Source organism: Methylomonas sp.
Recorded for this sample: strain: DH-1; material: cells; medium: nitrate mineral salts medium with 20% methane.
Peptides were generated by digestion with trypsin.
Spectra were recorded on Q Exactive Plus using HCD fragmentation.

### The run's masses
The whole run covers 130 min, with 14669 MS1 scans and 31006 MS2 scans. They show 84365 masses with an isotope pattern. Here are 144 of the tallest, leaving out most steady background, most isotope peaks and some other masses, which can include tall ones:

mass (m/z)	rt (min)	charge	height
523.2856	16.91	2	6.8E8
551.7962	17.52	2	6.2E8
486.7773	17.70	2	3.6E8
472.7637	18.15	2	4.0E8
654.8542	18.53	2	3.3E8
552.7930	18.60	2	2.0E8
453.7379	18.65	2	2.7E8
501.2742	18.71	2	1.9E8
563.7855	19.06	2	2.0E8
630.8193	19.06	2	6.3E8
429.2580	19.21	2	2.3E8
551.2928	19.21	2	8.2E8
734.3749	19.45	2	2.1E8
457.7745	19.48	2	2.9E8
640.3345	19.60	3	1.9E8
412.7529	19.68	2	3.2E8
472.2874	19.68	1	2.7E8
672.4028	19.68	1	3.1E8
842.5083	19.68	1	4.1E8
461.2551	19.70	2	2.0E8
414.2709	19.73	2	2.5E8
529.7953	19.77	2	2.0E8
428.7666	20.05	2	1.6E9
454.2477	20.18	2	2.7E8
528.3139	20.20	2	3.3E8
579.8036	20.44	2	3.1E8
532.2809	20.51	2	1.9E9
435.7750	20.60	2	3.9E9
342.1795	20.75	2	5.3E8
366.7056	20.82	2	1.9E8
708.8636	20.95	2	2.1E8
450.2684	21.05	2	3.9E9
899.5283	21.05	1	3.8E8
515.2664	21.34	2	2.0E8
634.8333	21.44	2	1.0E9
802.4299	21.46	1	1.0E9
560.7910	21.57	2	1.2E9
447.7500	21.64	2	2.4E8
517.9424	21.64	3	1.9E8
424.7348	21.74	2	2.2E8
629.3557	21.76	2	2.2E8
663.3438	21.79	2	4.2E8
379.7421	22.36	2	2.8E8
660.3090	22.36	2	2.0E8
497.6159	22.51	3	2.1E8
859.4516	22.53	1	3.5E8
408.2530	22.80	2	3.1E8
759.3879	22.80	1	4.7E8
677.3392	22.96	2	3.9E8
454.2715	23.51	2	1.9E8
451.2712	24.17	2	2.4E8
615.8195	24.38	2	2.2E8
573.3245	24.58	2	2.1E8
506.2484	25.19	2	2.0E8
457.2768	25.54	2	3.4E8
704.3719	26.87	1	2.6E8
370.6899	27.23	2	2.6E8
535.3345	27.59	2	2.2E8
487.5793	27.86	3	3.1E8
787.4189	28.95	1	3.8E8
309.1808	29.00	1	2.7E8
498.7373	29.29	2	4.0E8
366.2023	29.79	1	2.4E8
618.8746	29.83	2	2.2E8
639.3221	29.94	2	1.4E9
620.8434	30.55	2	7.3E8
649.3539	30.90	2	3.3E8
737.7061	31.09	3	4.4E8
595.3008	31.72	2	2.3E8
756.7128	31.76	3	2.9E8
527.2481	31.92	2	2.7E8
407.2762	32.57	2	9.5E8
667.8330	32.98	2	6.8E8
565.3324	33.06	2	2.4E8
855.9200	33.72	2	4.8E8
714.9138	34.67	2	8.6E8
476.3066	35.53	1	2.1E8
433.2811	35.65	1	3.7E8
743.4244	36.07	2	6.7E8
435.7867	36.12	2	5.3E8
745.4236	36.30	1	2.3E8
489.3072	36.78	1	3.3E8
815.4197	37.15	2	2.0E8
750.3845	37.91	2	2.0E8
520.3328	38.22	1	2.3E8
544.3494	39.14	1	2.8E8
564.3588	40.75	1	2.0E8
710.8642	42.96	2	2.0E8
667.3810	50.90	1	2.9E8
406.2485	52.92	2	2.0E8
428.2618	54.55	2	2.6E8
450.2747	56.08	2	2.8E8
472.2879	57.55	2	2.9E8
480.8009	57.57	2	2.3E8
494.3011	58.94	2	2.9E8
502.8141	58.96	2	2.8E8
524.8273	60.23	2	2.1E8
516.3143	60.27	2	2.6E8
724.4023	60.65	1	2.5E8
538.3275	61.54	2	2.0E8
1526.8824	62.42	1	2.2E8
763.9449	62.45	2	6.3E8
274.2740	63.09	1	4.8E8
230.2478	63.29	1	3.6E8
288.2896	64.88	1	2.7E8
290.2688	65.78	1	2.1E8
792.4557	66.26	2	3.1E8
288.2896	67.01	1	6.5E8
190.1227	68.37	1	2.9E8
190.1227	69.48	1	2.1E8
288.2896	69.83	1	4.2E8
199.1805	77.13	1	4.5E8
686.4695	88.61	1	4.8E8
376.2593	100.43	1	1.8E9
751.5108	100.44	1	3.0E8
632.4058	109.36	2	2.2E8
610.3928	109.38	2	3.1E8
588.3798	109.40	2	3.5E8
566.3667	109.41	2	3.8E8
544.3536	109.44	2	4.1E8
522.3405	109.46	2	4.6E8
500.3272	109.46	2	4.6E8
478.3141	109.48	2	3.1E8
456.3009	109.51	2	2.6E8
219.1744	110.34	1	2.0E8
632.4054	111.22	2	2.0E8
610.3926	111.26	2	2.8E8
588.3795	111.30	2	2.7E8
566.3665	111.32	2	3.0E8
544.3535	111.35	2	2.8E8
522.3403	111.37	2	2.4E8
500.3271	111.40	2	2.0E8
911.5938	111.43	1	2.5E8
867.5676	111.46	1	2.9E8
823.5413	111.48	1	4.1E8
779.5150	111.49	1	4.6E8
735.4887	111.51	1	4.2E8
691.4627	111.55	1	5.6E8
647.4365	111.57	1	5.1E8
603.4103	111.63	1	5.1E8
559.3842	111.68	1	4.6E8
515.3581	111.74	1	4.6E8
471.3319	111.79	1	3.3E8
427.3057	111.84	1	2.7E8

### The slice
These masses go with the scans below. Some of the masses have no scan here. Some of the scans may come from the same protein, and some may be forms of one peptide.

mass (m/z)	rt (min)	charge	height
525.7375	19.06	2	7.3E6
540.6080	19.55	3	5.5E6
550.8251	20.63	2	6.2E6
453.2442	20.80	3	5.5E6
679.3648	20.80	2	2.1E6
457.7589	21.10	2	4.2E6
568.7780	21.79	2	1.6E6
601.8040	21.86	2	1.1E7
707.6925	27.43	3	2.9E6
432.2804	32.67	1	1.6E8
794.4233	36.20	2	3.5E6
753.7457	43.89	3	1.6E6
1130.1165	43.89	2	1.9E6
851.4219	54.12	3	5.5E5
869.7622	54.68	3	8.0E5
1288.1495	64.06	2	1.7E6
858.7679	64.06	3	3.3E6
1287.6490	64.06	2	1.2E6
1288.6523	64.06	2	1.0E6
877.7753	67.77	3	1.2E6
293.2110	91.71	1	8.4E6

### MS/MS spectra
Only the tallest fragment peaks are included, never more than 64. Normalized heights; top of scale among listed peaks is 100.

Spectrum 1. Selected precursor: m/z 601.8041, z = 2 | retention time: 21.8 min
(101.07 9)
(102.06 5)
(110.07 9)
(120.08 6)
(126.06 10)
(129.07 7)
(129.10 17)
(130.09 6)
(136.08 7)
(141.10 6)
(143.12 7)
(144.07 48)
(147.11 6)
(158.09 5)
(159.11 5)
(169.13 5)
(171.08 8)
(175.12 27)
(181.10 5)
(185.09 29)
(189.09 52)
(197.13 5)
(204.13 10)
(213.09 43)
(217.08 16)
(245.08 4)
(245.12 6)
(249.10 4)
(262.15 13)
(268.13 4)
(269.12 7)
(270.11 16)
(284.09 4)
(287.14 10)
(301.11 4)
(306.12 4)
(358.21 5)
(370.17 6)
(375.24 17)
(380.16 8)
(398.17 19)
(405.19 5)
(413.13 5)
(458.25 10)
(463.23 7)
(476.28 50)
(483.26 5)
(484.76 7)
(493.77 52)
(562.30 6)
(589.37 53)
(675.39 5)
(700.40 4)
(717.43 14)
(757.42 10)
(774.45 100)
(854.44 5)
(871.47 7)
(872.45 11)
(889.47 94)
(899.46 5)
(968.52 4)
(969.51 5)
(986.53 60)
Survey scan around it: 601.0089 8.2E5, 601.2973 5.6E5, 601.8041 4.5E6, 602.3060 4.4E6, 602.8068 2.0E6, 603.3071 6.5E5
Proposed peptide: DTPDGQLTLSR
Reliability: 99%
Other possibilities: none
Peaks accounted for: 175.12 is y1; 262.15 is y2; 375.24 is y3; 476.28 is y4; 589.37 is y5; 717.43 is y6; 774.45 is y7; 889.47 is y8; 986.53 is y9; 493.77 is y9++; 217.08 is b2; 158.09 is y1-NH3; 245.12 is y2-NH3; 358.21 is y3-NH3; 700.40 is y6-NH3; 757.42 is y7-NH3; 871.47 is y8-H2O; 872.45 is y8-NH3; 968.52 is y9-H2O; 484.76 is y9-H2O++; 189.09 is a2; 185.09 is internal PD-CO; 213.09 is internal PD; 270.11 is internal PDG; 301.11 is internal DGQ; 398.17 is internal PDGQ; 101.07 is immonium Q

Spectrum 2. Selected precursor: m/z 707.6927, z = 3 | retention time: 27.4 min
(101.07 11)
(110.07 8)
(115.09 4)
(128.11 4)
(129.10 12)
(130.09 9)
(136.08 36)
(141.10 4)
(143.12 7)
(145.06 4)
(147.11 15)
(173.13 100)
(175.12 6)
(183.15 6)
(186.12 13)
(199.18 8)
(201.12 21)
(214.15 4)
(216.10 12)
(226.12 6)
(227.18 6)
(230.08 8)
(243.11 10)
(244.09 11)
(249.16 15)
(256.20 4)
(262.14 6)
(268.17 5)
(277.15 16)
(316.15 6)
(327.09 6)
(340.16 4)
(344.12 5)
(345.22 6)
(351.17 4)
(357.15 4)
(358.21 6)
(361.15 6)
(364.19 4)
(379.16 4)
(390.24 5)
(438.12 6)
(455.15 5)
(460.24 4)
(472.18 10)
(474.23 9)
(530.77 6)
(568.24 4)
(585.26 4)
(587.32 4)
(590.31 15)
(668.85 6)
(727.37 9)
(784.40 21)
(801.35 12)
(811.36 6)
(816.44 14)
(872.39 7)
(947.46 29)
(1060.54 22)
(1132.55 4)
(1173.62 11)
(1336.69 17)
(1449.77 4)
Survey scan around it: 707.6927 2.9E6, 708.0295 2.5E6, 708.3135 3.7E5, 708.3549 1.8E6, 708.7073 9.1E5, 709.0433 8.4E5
Proposed peptide: SLDNNQIYIIYGHGGETVK
Reliability: 99%
Other possibilities: none
Peaks accounted for: 147.11 is y1; 590.31 is y6; 727.37 is y7; 364.19 is y7++; 784.40 is y8; 947.46 is y9; 474.23 is y9++; 1060.54 is y10; 530.77 is y10++; 1173.62 is y11; 587.32 is y11++; 1336.69 is y12; 668.85 is y12++; 1449.77 is y13; 201.12 is b2; 316.15 is b3; 129.10 is y1-H2O; 130.09 is y1-NH3; 173.13 is a2; 199.18 is internal II-CO; 227.18 is internal II; 230.08 is internal DN; 243.11 is internal NQ; 244.09 is internal GGE; 249.16 is internal IY-CO; 277.15 is internal IY; 344.12 is internal DNN; 357.15 is internal NNQ; 390.24 is internal IYI; 472.18 is internal DNNQ; 101.07 is immonium Q; 110.07 is immonium H; 136.08 is immonium Y

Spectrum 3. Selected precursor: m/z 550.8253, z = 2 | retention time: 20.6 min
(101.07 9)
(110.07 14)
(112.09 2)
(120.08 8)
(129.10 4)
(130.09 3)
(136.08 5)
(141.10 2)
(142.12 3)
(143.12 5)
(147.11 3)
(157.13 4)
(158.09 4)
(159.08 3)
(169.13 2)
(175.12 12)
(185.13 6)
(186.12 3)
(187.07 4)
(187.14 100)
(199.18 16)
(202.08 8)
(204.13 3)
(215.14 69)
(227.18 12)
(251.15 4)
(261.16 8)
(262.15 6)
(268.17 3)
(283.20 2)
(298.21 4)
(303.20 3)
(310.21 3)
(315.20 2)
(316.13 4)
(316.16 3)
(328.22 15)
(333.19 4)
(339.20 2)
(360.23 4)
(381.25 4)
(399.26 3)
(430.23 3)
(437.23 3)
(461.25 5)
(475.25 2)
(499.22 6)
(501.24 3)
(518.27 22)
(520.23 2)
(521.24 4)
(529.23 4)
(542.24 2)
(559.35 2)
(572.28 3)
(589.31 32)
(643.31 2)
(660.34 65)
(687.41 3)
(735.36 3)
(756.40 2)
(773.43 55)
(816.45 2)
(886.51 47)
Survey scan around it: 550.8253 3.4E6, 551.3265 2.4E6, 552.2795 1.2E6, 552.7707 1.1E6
Proposed peptide: TIILAAGQGTR
Reliability: 99%
Other possibilities: none
Peaks accounted for: 175.12 is y1; 333.19 is y3; 461.25 is y4; 518.27 is y5; 589.31 is y6; 660.34 is y7; 773.43 is y8; 886.51 is y9; 215.14 is b2; 328.22 is b3; 158.09 is y1-NH3; 316.16 is y3-NH3; 501.24 is y5-NH3; 572.28 is y6-NH3; 643.31 is y7-NH3; 756.40 is y8-NH3; 310.21 is b3-H2O; 187.14 is a2; 157.13 is internal LA-CO; 159.08 is internal GT; 185.13 is internal LA; 199.18 is internal II-CO; 227.18 is internal II; 298.21 is internal ILA; 101.07 is immonium Q; 112.09 is immonium R-NH3

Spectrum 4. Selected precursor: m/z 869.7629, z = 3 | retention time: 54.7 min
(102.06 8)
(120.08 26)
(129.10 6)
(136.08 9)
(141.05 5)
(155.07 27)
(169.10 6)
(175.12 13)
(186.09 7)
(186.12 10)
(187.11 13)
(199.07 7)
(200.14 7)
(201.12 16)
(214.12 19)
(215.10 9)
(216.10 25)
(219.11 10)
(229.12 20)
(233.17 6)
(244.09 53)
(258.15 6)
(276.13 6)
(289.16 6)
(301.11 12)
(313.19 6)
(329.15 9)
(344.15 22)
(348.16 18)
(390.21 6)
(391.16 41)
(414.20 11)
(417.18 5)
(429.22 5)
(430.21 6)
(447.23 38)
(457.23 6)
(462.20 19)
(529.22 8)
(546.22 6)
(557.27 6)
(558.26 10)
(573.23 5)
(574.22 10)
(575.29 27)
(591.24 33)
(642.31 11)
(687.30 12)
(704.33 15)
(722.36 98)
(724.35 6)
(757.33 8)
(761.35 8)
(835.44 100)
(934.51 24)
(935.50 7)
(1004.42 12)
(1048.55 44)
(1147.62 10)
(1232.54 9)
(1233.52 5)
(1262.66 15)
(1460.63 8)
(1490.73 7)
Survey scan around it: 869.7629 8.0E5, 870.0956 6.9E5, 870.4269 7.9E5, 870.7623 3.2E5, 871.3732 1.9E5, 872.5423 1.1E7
Proposed peptide: [Carbamidomethyl]-GEFAELGQDIDIDVNVIFQGTNR
Reliability: 70%
Other possibilities: other (prob. 30%)
Peaks accounted for: 175.12 is y1; 289.16 is y2; 390.21 is y3; 447.23 is y4; 575.29 is y5; 722.36 is y6; 835.44 is y7; 934.51 is y8; 1048.55 is y9; 1147.62 is y10; 1262.66 is y11; 244.09 is b2; 391.16 is b3; 462.20 is b4; 591.24 is b5; 704.33 is b6; 761.35 is b7; 1232.54 is b11; 429.22 is y4-H2O; 430.21 is y4-NH3; 558.26 is y5-NH3; 573.23 is b5-H2O; 216.10 is a2; 186.09 is internal GQ; 186.12 is internal VN-CO; 187.11 is internal DV-CO; 201.12 is internal DI-CO; 214.12 is internal VN; 215.10 is internal DV; 219.11 is internal FA; 229.12 is internal DI; 276.13 is internal FQ; 301.11 is internal GQD; 313.19 is internal VNV; 329.15 is internal DVN; 344.15 is internal DID; 348.16 is internal EFA; 414.20 is internal LGQD; 457.23 is internal DIDI; 102.06 is immonium E; 120.08 is immonium F

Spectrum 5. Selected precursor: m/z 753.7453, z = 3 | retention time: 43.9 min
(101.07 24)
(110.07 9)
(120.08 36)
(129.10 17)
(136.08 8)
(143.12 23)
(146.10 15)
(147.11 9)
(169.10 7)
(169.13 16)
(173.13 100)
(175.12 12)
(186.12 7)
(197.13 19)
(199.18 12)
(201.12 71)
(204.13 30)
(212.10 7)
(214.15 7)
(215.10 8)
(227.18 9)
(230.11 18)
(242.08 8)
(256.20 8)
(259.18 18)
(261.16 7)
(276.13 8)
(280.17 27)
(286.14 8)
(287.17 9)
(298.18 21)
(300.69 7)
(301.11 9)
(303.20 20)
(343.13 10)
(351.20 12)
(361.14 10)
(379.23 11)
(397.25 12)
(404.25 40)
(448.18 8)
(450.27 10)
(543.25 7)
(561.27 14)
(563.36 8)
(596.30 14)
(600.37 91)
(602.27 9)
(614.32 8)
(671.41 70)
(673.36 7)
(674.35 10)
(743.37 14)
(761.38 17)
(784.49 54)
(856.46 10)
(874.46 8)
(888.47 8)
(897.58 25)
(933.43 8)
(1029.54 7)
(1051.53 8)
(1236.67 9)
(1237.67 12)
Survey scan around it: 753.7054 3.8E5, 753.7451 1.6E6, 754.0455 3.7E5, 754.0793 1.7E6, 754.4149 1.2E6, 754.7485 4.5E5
Proposed peptide: TVIGDGAFIGSDTQLIAPVTVGK
Reliability: 99%
Other possibilities: none
Peaks accounted for: 147.11 is y1; 204.13 is y2; 303.20 is y3; 404.25 is y4; 600.37 is y6; 300.69 is y6++; 671.41 is y7; 784.49 is y8; 897.58 is y9; 201.12 is b2; 614.32 is b7; 761.38 is b8; 874.46 is b9; 129.10 is y1-H2O; 186.12 is y2-H2O; 596.30 is b7-H2O; 743.37 is b8-H2O; 856.46 is b9-H2O; 173.13 is a2; 169.10 is internal AP; 169.13 is internal PV-CO; 197.13 is internal PV; 199.18 is internal LI-CO; 212.10 is internal TQ-H2O; 227.18 is internal LI; 230.11 is internal TQ; 261.16 is internal FI; 276.13 is internal GAF; 280.17 is internal PVT-H2O; 286.14 is internal IGD; 298.18 is internal PVT; 301.11 is internal GDGA; 361.14 is internal GSDT; 397.25 is internal PVTV; 101.07 is immonium Q; 120.08 is immonium F

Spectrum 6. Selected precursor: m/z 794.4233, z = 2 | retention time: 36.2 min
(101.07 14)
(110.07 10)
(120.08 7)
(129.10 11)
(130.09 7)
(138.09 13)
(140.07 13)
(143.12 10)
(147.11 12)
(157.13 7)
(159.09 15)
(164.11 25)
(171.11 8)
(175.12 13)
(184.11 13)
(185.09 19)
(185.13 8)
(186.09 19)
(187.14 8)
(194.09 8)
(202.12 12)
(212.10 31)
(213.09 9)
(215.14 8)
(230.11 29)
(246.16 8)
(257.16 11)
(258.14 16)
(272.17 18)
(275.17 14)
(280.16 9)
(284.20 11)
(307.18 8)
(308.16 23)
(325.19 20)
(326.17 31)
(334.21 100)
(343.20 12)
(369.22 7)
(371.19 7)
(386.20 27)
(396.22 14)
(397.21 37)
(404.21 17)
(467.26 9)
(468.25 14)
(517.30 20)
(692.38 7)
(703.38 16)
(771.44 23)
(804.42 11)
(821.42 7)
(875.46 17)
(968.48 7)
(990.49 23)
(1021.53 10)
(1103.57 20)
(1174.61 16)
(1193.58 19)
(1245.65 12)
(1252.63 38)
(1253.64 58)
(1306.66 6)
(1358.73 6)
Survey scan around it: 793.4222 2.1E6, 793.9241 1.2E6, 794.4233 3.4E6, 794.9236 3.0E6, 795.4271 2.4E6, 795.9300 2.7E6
Proposed peptide: QTLAALDATWIEQK
Reliability: 99%
Other possibilities: none
Peaks accounted for: 147.11 is y1; 275.17 is y2; 404.21 is y3; 517.30 is y4; 703.38 is y5; 804.42 is y6; 875.46 is y7; 990.49 is y8; 1103.57 is y9; 1174.61 is y10; 1245.65 is y11; 1358.73 is y12; 230.11 is b2; 343.20 is b3; 129.10 is y1-H2O; 130.09 is y1-NH3; 257.16 is y2-H2O; 258.14 is y2-NH3; 386.20 is y3-H2O; 212.10 is b2-H2O; 213.09 is b2-NH3; 325.19 is b3-H2O; 326.17 is b3-NH3; 396.22 is b4-H2O; 397.21 is b4-NH3; 467.26 is b5-H2O; 468.25 is b5-NH3; 101.07 is a1; 202.12 is a2; 157.13 is internal LA-CO; 185.13 is internal LA; 187.14 is internal TL-CO; 215.14 is internal TL; 371.19 is internal IEQ; 159.09 is immonium W

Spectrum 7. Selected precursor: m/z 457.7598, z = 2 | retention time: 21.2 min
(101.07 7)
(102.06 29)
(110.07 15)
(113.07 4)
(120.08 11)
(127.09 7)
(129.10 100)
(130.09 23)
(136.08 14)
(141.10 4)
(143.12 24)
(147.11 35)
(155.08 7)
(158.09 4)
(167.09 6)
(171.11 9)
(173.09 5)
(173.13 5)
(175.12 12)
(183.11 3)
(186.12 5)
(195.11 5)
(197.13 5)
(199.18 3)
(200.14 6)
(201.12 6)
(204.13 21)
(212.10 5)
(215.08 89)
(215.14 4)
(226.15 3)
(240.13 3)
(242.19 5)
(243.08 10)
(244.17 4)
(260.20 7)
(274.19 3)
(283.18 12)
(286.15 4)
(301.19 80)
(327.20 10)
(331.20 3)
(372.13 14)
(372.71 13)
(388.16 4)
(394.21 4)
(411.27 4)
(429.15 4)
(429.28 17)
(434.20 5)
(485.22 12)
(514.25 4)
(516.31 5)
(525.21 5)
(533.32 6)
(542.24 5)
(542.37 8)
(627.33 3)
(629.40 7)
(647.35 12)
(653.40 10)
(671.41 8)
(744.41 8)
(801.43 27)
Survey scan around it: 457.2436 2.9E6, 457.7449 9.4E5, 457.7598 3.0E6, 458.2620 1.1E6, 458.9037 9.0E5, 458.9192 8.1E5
Proposed peptide: IGPNC[Carbamidomethyl]LIK
Reliability: 99%
Other possibilities: none
Peaks accounted for: 147.11 is y1; 260.20 is y2; 533.32 is y4; 647.35 is y5; 744.41 is y6; 372.71 is y6++; 801.43 is y7; 171.11 is b2; 542.24 is b5; 129.10 is y1-H2O; 130.09 is y1-NH3; 242.19 is y2-H2O; 525.21 is b5-NH3; 143.12 is a2; 514.25 is a5; 388.16 is internal NC[Carbamidomethyl]L; 429.15 is internal GPNC[Carbamidomethyl]; 485.22 is internal PNC[Carbamidomethyl]L

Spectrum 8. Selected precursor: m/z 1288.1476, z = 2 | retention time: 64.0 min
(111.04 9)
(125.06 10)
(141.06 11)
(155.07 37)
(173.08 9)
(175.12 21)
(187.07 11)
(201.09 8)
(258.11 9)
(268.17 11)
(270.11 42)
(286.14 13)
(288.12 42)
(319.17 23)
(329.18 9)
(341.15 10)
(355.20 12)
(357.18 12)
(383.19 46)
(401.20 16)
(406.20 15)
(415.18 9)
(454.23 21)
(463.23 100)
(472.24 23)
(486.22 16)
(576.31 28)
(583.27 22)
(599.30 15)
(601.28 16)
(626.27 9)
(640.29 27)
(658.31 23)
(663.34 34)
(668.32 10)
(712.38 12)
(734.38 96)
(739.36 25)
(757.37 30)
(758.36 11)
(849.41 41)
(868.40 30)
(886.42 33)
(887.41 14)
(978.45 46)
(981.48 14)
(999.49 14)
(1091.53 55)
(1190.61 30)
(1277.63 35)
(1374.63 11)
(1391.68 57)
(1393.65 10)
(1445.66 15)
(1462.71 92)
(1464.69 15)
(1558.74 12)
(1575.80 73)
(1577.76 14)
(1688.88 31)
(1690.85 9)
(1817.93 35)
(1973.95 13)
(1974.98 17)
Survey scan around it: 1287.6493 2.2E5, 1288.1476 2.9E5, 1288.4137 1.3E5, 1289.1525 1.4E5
Proposed peptide: DATIAEGVEILANSVIEDASIGSGSR selected as M+1
Reliability: 99%
Other possibilities: none
Peaks accounted for: 175.12 is y1; 319.17 is y3; 406.20 is y4; 463.23 is y5; 576.31 is y6; 663.34 is y7; 734.38 is y8; 849.41 is y9; 978.45 is y10; 1091.53 is y11; 1190.61 is y12; 1277.63 is y13; 1391.68 is y14; 1462.71 is y15; 1575.80 is y16; 1688.88 is y17; 1817.93 is y18; 187.07 is b2; 288.12 is b3; 401.20 is b4; 472.24 is b5; 601.28 is b6; 658.31 is b7; 757.37 is b8; 886.42 is b9; 999.49 is b10; 270.11 is b3-H2O; 383.19 is b4-H2O; 454.23 is b5-H2O; 583.27 is b6-H2O; 640.29 is b7-H2O; 739.36 is b8-H2O; 868.40 is b9-H2O; 981.48 is b10-H2O; 201.09 is internal AE; 258.11 is internal AEG; 286.14 is internal EGV; 329.18 is internal ASIG; 357.18 is internal AEGV; 415.18 is internal EGVE

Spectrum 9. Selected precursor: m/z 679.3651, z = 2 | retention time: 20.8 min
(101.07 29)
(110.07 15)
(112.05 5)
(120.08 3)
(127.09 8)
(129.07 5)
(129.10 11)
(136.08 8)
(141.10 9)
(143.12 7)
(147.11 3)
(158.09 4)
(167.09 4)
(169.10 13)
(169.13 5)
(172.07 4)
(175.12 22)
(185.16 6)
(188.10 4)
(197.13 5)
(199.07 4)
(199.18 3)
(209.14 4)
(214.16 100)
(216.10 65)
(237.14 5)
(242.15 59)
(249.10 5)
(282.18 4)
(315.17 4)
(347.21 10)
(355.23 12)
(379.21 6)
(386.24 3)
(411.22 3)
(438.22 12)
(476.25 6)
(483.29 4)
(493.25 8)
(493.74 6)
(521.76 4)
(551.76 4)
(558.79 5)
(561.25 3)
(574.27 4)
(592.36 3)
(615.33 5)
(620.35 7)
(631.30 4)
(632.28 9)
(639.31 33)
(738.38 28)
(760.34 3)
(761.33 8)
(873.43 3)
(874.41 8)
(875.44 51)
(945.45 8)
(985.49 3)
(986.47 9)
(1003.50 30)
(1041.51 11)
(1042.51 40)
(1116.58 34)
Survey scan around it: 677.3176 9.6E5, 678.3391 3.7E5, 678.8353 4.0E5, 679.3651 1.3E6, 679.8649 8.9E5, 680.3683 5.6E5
Proposed peptide: [Carbamidomethyl]-ALLQHVYETAR
Reliability: 85%
Other possibilities: other (prob. 15%)
Peaks accounted for: 175.12 is y1; 347.21 is y3; 476.25 is y4; 639.31 is y5; 738.38 is y6; 875.44 is y7; 438.22 is y7++; 1003.50 is y8; 1116.58 is y9; 558.79 is y9++; 129.07 is b1; 242.15 is b2; 355.23 is b3; 483.29 is b4; 620.35 is b5; 158.09 is y1-NH3; 985.49 is y8-H2O; 986.47 is y8-NH3; 493.25 is y8-H2O++; 493.74 is y8-NH3++; 101.07 is a1; 214.16 is a2; 592.36 is a5; 209.14 is internal HV-CO; 237.14 is internal HV; 379.21 is internal LQH; 110.07 is immonium H; 136.08 is immonium Y

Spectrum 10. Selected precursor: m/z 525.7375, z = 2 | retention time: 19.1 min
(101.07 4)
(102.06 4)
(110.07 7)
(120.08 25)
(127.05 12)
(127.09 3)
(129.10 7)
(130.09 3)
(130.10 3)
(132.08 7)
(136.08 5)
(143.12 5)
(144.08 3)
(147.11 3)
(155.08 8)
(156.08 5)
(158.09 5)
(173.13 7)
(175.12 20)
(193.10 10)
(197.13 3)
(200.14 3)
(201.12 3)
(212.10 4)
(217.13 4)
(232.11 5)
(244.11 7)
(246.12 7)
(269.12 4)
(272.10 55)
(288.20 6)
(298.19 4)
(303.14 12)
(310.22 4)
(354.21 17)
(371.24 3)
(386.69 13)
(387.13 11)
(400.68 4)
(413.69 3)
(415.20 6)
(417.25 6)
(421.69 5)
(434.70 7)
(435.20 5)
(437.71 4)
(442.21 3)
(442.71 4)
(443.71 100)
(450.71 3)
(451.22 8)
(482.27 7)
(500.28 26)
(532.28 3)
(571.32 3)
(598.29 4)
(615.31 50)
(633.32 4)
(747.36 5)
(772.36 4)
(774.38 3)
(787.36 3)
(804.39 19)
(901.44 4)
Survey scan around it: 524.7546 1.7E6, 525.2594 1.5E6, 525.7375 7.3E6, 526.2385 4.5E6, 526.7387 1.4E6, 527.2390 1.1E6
Proposed peptide: no peptide assigned
Seems to contain ions of: FPGNTDIER [z=2] - 175.12 is y1; 417.25 is y3; 532.28 is y4; 633.32 is y5; 747.36 is y6; 804.39 is y7; 901.44 is y8

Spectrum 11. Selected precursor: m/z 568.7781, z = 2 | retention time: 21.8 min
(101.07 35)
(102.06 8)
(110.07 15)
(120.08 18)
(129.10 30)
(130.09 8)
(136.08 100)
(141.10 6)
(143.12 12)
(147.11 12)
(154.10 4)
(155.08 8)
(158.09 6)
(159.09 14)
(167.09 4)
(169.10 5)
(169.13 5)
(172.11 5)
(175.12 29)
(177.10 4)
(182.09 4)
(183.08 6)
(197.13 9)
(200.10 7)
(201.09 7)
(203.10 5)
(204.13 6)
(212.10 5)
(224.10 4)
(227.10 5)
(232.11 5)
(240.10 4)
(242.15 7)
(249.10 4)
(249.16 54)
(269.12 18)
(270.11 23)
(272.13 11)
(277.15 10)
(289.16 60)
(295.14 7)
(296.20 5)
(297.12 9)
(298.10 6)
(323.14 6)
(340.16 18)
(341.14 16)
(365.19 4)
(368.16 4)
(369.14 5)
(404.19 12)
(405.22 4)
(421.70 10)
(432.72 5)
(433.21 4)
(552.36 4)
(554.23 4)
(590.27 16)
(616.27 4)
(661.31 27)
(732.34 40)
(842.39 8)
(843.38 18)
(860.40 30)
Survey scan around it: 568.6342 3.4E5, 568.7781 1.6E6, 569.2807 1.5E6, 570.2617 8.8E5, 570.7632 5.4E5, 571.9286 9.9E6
Proposed peptide: YLQAAWDNR
Reliability: 99%
Other possibilities: none
Peaks accounted for: 175.12 is y1; 289.16 is y2; 404.19 is y3; 590.27 is y4; 661.31 is y5; 732.34 is y6; 860.40 is y7; 277.15 is b2; 405.22 is b3; 158.09 is y1-NH3; 272.13 is y2-NH3; 842.39 is y7-H2O; 843.38 is y7-NH3; 421.70 is y7-H2O++; 249.16 is a2; 172.11 is internal QA-CO; 200.10 is internal QA; 242.15 is internal LQ; 101.07 is immonium Q; 136.08 is immonium Y; 159.09 is immonium W

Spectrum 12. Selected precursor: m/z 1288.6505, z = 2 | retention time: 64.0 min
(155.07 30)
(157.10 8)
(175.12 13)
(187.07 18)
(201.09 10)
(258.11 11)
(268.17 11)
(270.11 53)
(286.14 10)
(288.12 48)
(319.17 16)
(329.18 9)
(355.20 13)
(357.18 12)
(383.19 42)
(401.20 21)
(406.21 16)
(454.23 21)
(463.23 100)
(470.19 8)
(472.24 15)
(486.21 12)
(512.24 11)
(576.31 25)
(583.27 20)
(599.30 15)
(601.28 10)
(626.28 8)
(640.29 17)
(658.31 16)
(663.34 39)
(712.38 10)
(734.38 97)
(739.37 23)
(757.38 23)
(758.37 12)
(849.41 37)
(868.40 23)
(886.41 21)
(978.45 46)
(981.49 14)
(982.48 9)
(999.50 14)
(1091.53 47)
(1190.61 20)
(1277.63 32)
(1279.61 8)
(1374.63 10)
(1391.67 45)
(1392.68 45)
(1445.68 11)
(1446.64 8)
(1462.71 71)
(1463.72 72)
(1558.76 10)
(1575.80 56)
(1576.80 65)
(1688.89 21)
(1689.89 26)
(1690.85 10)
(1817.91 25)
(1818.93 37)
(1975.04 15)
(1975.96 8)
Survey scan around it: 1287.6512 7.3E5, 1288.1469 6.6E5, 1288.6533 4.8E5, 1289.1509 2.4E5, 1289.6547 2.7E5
Proposed peptide: DATIAEGVEILANSVIEDASIGSGSR selected as M+2
Reliability: 99%
Other possibilities: none
Peaks accounted for: 175.12 is y1; 319.17 is y3; 406.21 is y4; 463.23 is y5; 576.31 is y6; 663.34 is y7; 734.38 is y8; 849.41 is y9; 978.45 is y10; 1091.53 is y11; 1190.61 is y12; 1277.63 is y13; 1391.67 is y14; 1462.71 is y15; 1575.80 is y16; 1688.89 is y17; 1817.91 is y18; 187.07 is b2; 288.12 is b3; 401.20 is b4; 472.24 is b5; 601.28 is b6; 658.31 is b7; 757.38 is b8; 886.41 is b9; 999.50 is b10; 1445.68 is y15-NH3; 270.11 is b3-H2O; 383.19 is b4-H2O; 454.23 is b5-H2O; 583.27 is b6-H2O; 640.29 is b7-H2O; 739.37 is b8-H2O; 868.40 is b9-H2O; 981.49 is b10-H2O; 157.10 is internal GV; 201.09 is internal AE; 258.11 is internal AEG; 286.14 is internal EGV; 329.18 is internal ASIG; 357.18 is internal AEGV; 1392.68 is y14 isotope; 1463.72 is y15 isotope; 1576.80 is y16 isotope; 1689.89 is y17 isotope

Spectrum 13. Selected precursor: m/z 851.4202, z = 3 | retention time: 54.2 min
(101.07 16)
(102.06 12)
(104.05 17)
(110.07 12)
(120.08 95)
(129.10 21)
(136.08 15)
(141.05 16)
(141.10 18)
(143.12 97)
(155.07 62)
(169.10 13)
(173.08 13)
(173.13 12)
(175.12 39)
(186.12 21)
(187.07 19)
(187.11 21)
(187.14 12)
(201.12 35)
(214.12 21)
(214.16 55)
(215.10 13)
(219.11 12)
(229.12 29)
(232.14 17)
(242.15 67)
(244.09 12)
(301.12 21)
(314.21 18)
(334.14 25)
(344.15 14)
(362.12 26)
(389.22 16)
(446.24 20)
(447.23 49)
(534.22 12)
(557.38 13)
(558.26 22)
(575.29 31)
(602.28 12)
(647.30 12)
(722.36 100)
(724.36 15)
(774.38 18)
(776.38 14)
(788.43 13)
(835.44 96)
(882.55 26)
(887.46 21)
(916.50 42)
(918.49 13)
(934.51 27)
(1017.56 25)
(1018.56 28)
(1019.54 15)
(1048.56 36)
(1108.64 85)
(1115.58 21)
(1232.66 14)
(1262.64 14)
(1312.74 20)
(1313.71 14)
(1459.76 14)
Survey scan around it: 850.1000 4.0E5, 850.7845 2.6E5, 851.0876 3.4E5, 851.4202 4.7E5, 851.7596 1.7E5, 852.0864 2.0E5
Proposed peptide: GEFAELGQDIDIDVNVIFQGTNR selected as M+2
Reliability: 95%
Other possibilities: none
Peaks accounted for: 175.12 is y1; 447.23 is y4; 575.29 is y5; 722.36 is y6; 835.44 is y7; 934.51 is y8; 1048.56 is y9; 187.07 is b2; 334.14 is b3; 534.22 is b5; 647.30 is b6; 558.26 is y5-NH3; 916.50 is y8-H2O; 301.12 is internal GQD; 344.15 is internal DID; 389.22 is internal IFQ; 101.07 is immonium Q; 102.06 is immonium E; 120.08 is immonium F

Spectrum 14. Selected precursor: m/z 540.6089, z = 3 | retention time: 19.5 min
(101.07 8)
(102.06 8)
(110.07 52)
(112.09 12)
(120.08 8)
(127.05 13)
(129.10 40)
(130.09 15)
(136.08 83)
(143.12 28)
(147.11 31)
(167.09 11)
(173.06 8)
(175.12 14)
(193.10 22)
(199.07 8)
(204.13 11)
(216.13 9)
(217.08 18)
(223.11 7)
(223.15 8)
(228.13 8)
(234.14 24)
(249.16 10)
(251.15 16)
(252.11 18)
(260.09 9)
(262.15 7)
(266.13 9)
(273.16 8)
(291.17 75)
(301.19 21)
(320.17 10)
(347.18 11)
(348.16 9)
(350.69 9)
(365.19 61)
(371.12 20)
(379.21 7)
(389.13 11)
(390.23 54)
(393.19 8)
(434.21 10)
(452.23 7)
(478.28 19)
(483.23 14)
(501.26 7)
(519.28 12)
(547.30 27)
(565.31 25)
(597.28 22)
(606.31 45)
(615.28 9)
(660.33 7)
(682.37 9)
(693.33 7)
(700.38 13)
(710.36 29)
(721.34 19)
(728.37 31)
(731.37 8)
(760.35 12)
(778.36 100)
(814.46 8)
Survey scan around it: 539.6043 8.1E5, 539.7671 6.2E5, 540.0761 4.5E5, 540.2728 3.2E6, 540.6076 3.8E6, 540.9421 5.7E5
Proposed peptide: INHLSYIGDSEVGSK selected as M+1
Reliability: 99%
Other possibilities: none
Peaks accounted for: 147.11 is y1; 234.14 is y2; 291.17 is y3; 390.23 is y4; 519.28 is y5; 606.31 is y6; 721.34 is y7; 778.36 is y8; 228.13 is b2; 365.19 is b3; 478.28 is b4; 565.31 is b5; 728.37 is b6; 693.33 is b13++; 129.10 is y1-H2O; 130.09 is y1-NH3; 216.13 is y2-H2O; 273.16 is y3-H2O; 501.26 is y5-H2O; 760.35 is y8-H2O; 347.18 is b3-H2O; 348.16 is b3-NH3; 547.30 is b5-H2O; 710.36 is b6-H2O; 700.38 is a6; 173.06 is internal GD; 199.07 is internal SE-H2O; 217.08 is internal SE; 223.15 is internal HL-CO; 251.15 is internal HL; 252.11 is internal NH; 260.09 is internal GDS; 389.13 is internal GDSE; 452.23 is internal NHLS; 102.06 is immonium E; 110.07 is immonium H; 136.08 is immonium Y

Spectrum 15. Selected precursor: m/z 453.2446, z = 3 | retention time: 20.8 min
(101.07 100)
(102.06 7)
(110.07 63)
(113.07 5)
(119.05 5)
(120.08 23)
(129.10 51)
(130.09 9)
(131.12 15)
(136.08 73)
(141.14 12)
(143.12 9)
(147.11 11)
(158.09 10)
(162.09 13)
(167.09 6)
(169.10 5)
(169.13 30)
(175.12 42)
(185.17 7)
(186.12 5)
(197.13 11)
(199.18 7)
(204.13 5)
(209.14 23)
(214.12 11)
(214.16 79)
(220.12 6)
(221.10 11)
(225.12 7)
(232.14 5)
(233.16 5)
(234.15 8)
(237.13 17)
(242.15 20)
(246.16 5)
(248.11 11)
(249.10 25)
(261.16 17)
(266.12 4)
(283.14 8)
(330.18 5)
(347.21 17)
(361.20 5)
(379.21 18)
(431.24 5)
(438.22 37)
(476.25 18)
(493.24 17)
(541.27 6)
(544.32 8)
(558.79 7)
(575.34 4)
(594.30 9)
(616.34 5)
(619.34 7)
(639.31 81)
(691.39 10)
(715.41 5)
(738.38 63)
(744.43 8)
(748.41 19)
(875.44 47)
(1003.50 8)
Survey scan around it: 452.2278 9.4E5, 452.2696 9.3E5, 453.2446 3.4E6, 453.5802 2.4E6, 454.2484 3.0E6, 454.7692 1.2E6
Same neutral mass as scan 9, at another charge and at about the same time. Shared peaks include that scan's y3, y4, y5, y6, y7, y7++, y8 and y9++.
Proposed peptide: [Carbamidomethyl]-ALLQHVYETAR
Reliability: 65%
Other possibilities: other (prob. 35%)
Peaks accounted for: 175.12 is y1; 246.16 is y2; 347.21 is y3; 476.25 is y4; 639.31 is y5; 738.38 is y6; 875.44 is y7; 438.22 is y7++; 1003.50 is y8; 558.79 is y9++; 242.15 is b2; 158.09 is y1-NH3; 330.18 is y3-NH3; 493.24 is y8-H2O++; 101.07 is a1; 214.16 is a2; 209.14 is internal HV-CO; 237.13 is internal HV; 266.12 is internal QH; 379.21 is internal LQH; 102.06 is immonium E; 110.07 is immonium H; 136.08 is immonium Y

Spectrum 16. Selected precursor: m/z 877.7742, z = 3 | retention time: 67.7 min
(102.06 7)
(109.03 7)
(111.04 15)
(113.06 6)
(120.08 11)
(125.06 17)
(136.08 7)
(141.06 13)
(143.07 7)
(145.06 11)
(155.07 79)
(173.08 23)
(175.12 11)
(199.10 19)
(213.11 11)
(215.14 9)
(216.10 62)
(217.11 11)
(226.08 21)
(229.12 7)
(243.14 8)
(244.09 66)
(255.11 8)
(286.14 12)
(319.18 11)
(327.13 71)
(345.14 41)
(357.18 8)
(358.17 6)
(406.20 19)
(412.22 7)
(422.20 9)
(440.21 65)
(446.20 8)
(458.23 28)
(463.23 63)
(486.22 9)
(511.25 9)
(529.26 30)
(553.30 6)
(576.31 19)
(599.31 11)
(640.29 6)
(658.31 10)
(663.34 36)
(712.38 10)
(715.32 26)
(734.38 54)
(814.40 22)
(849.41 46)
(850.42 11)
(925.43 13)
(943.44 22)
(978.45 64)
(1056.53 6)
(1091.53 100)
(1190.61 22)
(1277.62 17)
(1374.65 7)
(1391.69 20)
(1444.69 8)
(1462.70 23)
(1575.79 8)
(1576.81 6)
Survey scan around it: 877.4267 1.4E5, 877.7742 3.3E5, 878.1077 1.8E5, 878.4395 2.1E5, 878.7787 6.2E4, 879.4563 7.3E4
Proposed peptide: [Carbamidomethyl]-DATIAEGVEILANSVIEDASIGSGSR
Reliability: 75%
Other possibilities: other (prob. 25%)
Peaks accounted for: 175.12 is y1; 319.18 is y3; 406.20 is y4; 463.23 is y5; 576.31 is y6; 663.34 is y7; 734.38 is y8; 849.41 is y9; 978.45 is y10; 1091.53 is y11; 1190.61 is y12; 1277.62 is y13; 1391.69 is y14; 1462.70 is y15; 1575.79 is y16; 244.09 is b2; 345.14 is b3; 458.23 is b4; 529.26 is b5; 658.31 is b6; 715.32 is b7; 814.40 is b8; 943.44 is b9; 1056.53 is b10; 446.20 is y5-NH3; 1374.65 is y14-NH3; 1444.69 is y15-H2O; 226.08 is b2-H2O; 327.13 is b3-H2O; 440.21 is b4-H2O; 511.25 is b5-H2O; 640.29 is b6-H2O; 925.43 is b9-H2O; 145.06 is a1; 216.10 is a2; 215.14 is internal TI; 229.12 is internal VE; 243.14 is internal EI; 286.14 is internal EGV; 357.18 is internal AEGV; 102.06 is immonium E

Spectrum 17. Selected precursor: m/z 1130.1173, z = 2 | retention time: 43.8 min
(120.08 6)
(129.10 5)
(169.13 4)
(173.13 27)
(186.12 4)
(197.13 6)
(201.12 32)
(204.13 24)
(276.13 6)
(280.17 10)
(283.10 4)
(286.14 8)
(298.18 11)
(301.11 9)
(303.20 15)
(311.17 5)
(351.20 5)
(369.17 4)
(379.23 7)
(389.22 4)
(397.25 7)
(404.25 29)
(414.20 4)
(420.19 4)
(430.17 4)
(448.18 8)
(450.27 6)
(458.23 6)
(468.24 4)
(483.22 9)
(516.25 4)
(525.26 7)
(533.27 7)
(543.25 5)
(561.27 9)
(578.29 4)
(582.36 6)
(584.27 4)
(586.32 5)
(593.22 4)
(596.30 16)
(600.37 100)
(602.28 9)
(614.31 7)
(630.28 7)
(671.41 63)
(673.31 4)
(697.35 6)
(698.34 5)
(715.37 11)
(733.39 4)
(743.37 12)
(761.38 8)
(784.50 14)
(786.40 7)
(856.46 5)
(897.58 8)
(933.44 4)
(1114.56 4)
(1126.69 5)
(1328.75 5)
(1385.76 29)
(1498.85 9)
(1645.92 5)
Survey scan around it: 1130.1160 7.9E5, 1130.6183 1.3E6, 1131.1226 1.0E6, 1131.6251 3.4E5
Same neutral mass as scan 5, in a different charge state and at about the same time. The peaks in common include that scan's b8, y2, y3, y4, y6, y7, y8 and y9.
Proposed peptide: TVIGDGAFIGSDTQLIAPVTVGK
Reliability: 99%
Other possibilities: none
Peaks accounted for: 204.13 is y2; 303.20 is y3; 404.25 is y4; 600.37 is y6; 671.41 is y7; 784.50 is y8; 897.58 is y9; 1126.69 is y11; 1328.75 is y13; 1385.76 is y14; 1498.85 is y15; 1645.92 is y16; 201.12 is b2; 614.31 is b7; 761.38 is b8; 129.10 is y1-H2O; 186.12 is y2-H2O; 582.36 is y6-H2O; 468.24 is b5-H2O; 596.30 is b7-H2O; 743.37 is b8-H2O; 856.46 is b9-H2O; 173.13 is a2; 586.32 is a7; 733.39 is a8; 169.13 is internal PV-CO; 197.13 is internal PV; 276.13 is internal GAF; 280.17 is internal PVT-H2O; 286.14 is internal IGD; 298.18 is internal PVT; 301.11 is internal GDGA; 389.22 is internal GAFI; 397.25 is internal PVTV; 120.08 is immonium F

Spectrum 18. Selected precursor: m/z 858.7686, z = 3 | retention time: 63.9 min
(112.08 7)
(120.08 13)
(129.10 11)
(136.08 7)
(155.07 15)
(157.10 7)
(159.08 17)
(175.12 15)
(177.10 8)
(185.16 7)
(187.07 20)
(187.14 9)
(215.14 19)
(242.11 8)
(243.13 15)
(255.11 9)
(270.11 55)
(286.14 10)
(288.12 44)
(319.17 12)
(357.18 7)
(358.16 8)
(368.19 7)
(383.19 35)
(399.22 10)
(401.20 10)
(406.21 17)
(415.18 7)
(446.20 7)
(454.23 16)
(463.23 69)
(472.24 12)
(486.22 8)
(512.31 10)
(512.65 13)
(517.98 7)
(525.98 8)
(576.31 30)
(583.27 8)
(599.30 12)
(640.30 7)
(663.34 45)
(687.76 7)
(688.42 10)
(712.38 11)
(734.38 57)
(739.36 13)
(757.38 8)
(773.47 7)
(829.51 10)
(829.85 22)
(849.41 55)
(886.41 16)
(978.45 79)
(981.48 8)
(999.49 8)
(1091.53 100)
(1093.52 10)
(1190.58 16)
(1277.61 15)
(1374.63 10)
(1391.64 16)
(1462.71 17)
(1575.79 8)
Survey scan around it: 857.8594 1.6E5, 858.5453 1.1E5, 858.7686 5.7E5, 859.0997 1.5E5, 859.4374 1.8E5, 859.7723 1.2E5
Proposed peptide: DATIAEGVEILANSVIEDASIGSGSR
Reliability: 99%
Other possibilities: none
Peaks accounted for: 175.12 is y1; 319.17 is y3; 406.21 is y4; 463.23 is y5; 576.31 is y6; 663.34 is y7; 734.38 is y8; 849.41 is y9; 978.45 is y10; 1091.53 is y11; 1277.61 is y13; 1462.71 is y15; 1575.79 is y16; 187.07 is b2; 288.12 is b3; 401.20 is b4; 472.24 is b5; 757.38 is b8; 886.41 is b9; 999.49 is b10; 446.20 is y5-NH3; 1374.63 is y14-NH3; 270.11 is b3-H2O; 383.19 is b4-H2O; 454.23 is b5-H2O; 583.27 is b6-H2O; 640.30 is b7-H2O; 739.36 is b8-H2O; 981.48 is b10-H2O; 159.08 is a2; 129.10 is internal GV-CO; 157.10 is internal GV; 187.14 is internal TI-CO; 215.14 is internal TI; 243.13 is internal EI; 286.14 is internal EGV; 357.18 is internal AEGV; 358.16 is internal IED; 399.22 is internal GVEI; 415.18 is internal EGVE

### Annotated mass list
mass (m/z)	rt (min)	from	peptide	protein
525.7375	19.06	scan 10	no label	-
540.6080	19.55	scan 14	INHLSYIGDSEVGSK selected as M+1	glmU
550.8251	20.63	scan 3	TIILAAGQGTR	glmU
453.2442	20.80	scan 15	[Carbamidomethyl]-ALLQHVYETAR (uncertain)	glmU, if the peptide is right
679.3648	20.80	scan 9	[Carbamidomethyl]-ALLQHVYETAR	glmU
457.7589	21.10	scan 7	IGPNC[Carbamidomethyl]LIK	glmU
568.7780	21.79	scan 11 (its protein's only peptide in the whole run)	YLQAAWDNR	Preprotein translocase subunit Tim44 (A0A177N9J3) (rests on one peptide)
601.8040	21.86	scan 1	DTPDGQLTLSR	glmU
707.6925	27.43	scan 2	SLDNNQIYIIYGHGGETVK	glmU
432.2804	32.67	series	probably an ethoxylated polymer, one of a series with steps of C2H4O	-
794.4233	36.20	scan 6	QTLAALDATWIEQK	glmU
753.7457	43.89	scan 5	TVIGDGAFIGSDTQLIAPVTVGK	a variant or close relative of glmU
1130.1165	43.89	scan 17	TVIGDGAFIGSDTQLIAPVTVGK	a variant or close relative of glmU
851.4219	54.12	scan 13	GEFAELGQDIDIDVNVIFQGTNR selected as M+2	glmU
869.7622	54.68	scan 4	[Carbamidomethyl]-GEFAELGQDIDIDVNVIFQGTNR (uncertain)	glmU, if the peptide is right
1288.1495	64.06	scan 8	DATIAEGVEILANSVIEDASIGSGSR selected as M+1	glmU
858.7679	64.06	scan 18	DATIAEGVEILANSVIEDASIGSGSR	glmU
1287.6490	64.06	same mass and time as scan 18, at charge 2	DATIAEGVEILANSVIEDASIGSGSR	glmU
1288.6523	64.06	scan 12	DATIAEGVEILANSVIEDASIGSGSR selected as M+2	glmU
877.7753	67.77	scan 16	[Carbamidomethyl]-DATIAEGVEILANSVIEDASIGSGSR (uncertain)	glmU, if the peptide is right
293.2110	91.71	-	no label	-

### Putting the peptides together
- Scans 1, 2, 3, 5, 6, 7, 8, 9, 12, 13, 14, 17 and 18: 10 peptides of Bifunctional protein GlmU (glmU, A0A291IE09, Methylomonas koyamae) or of its close relatives. Scans 4, 15 and 16 may belong here too.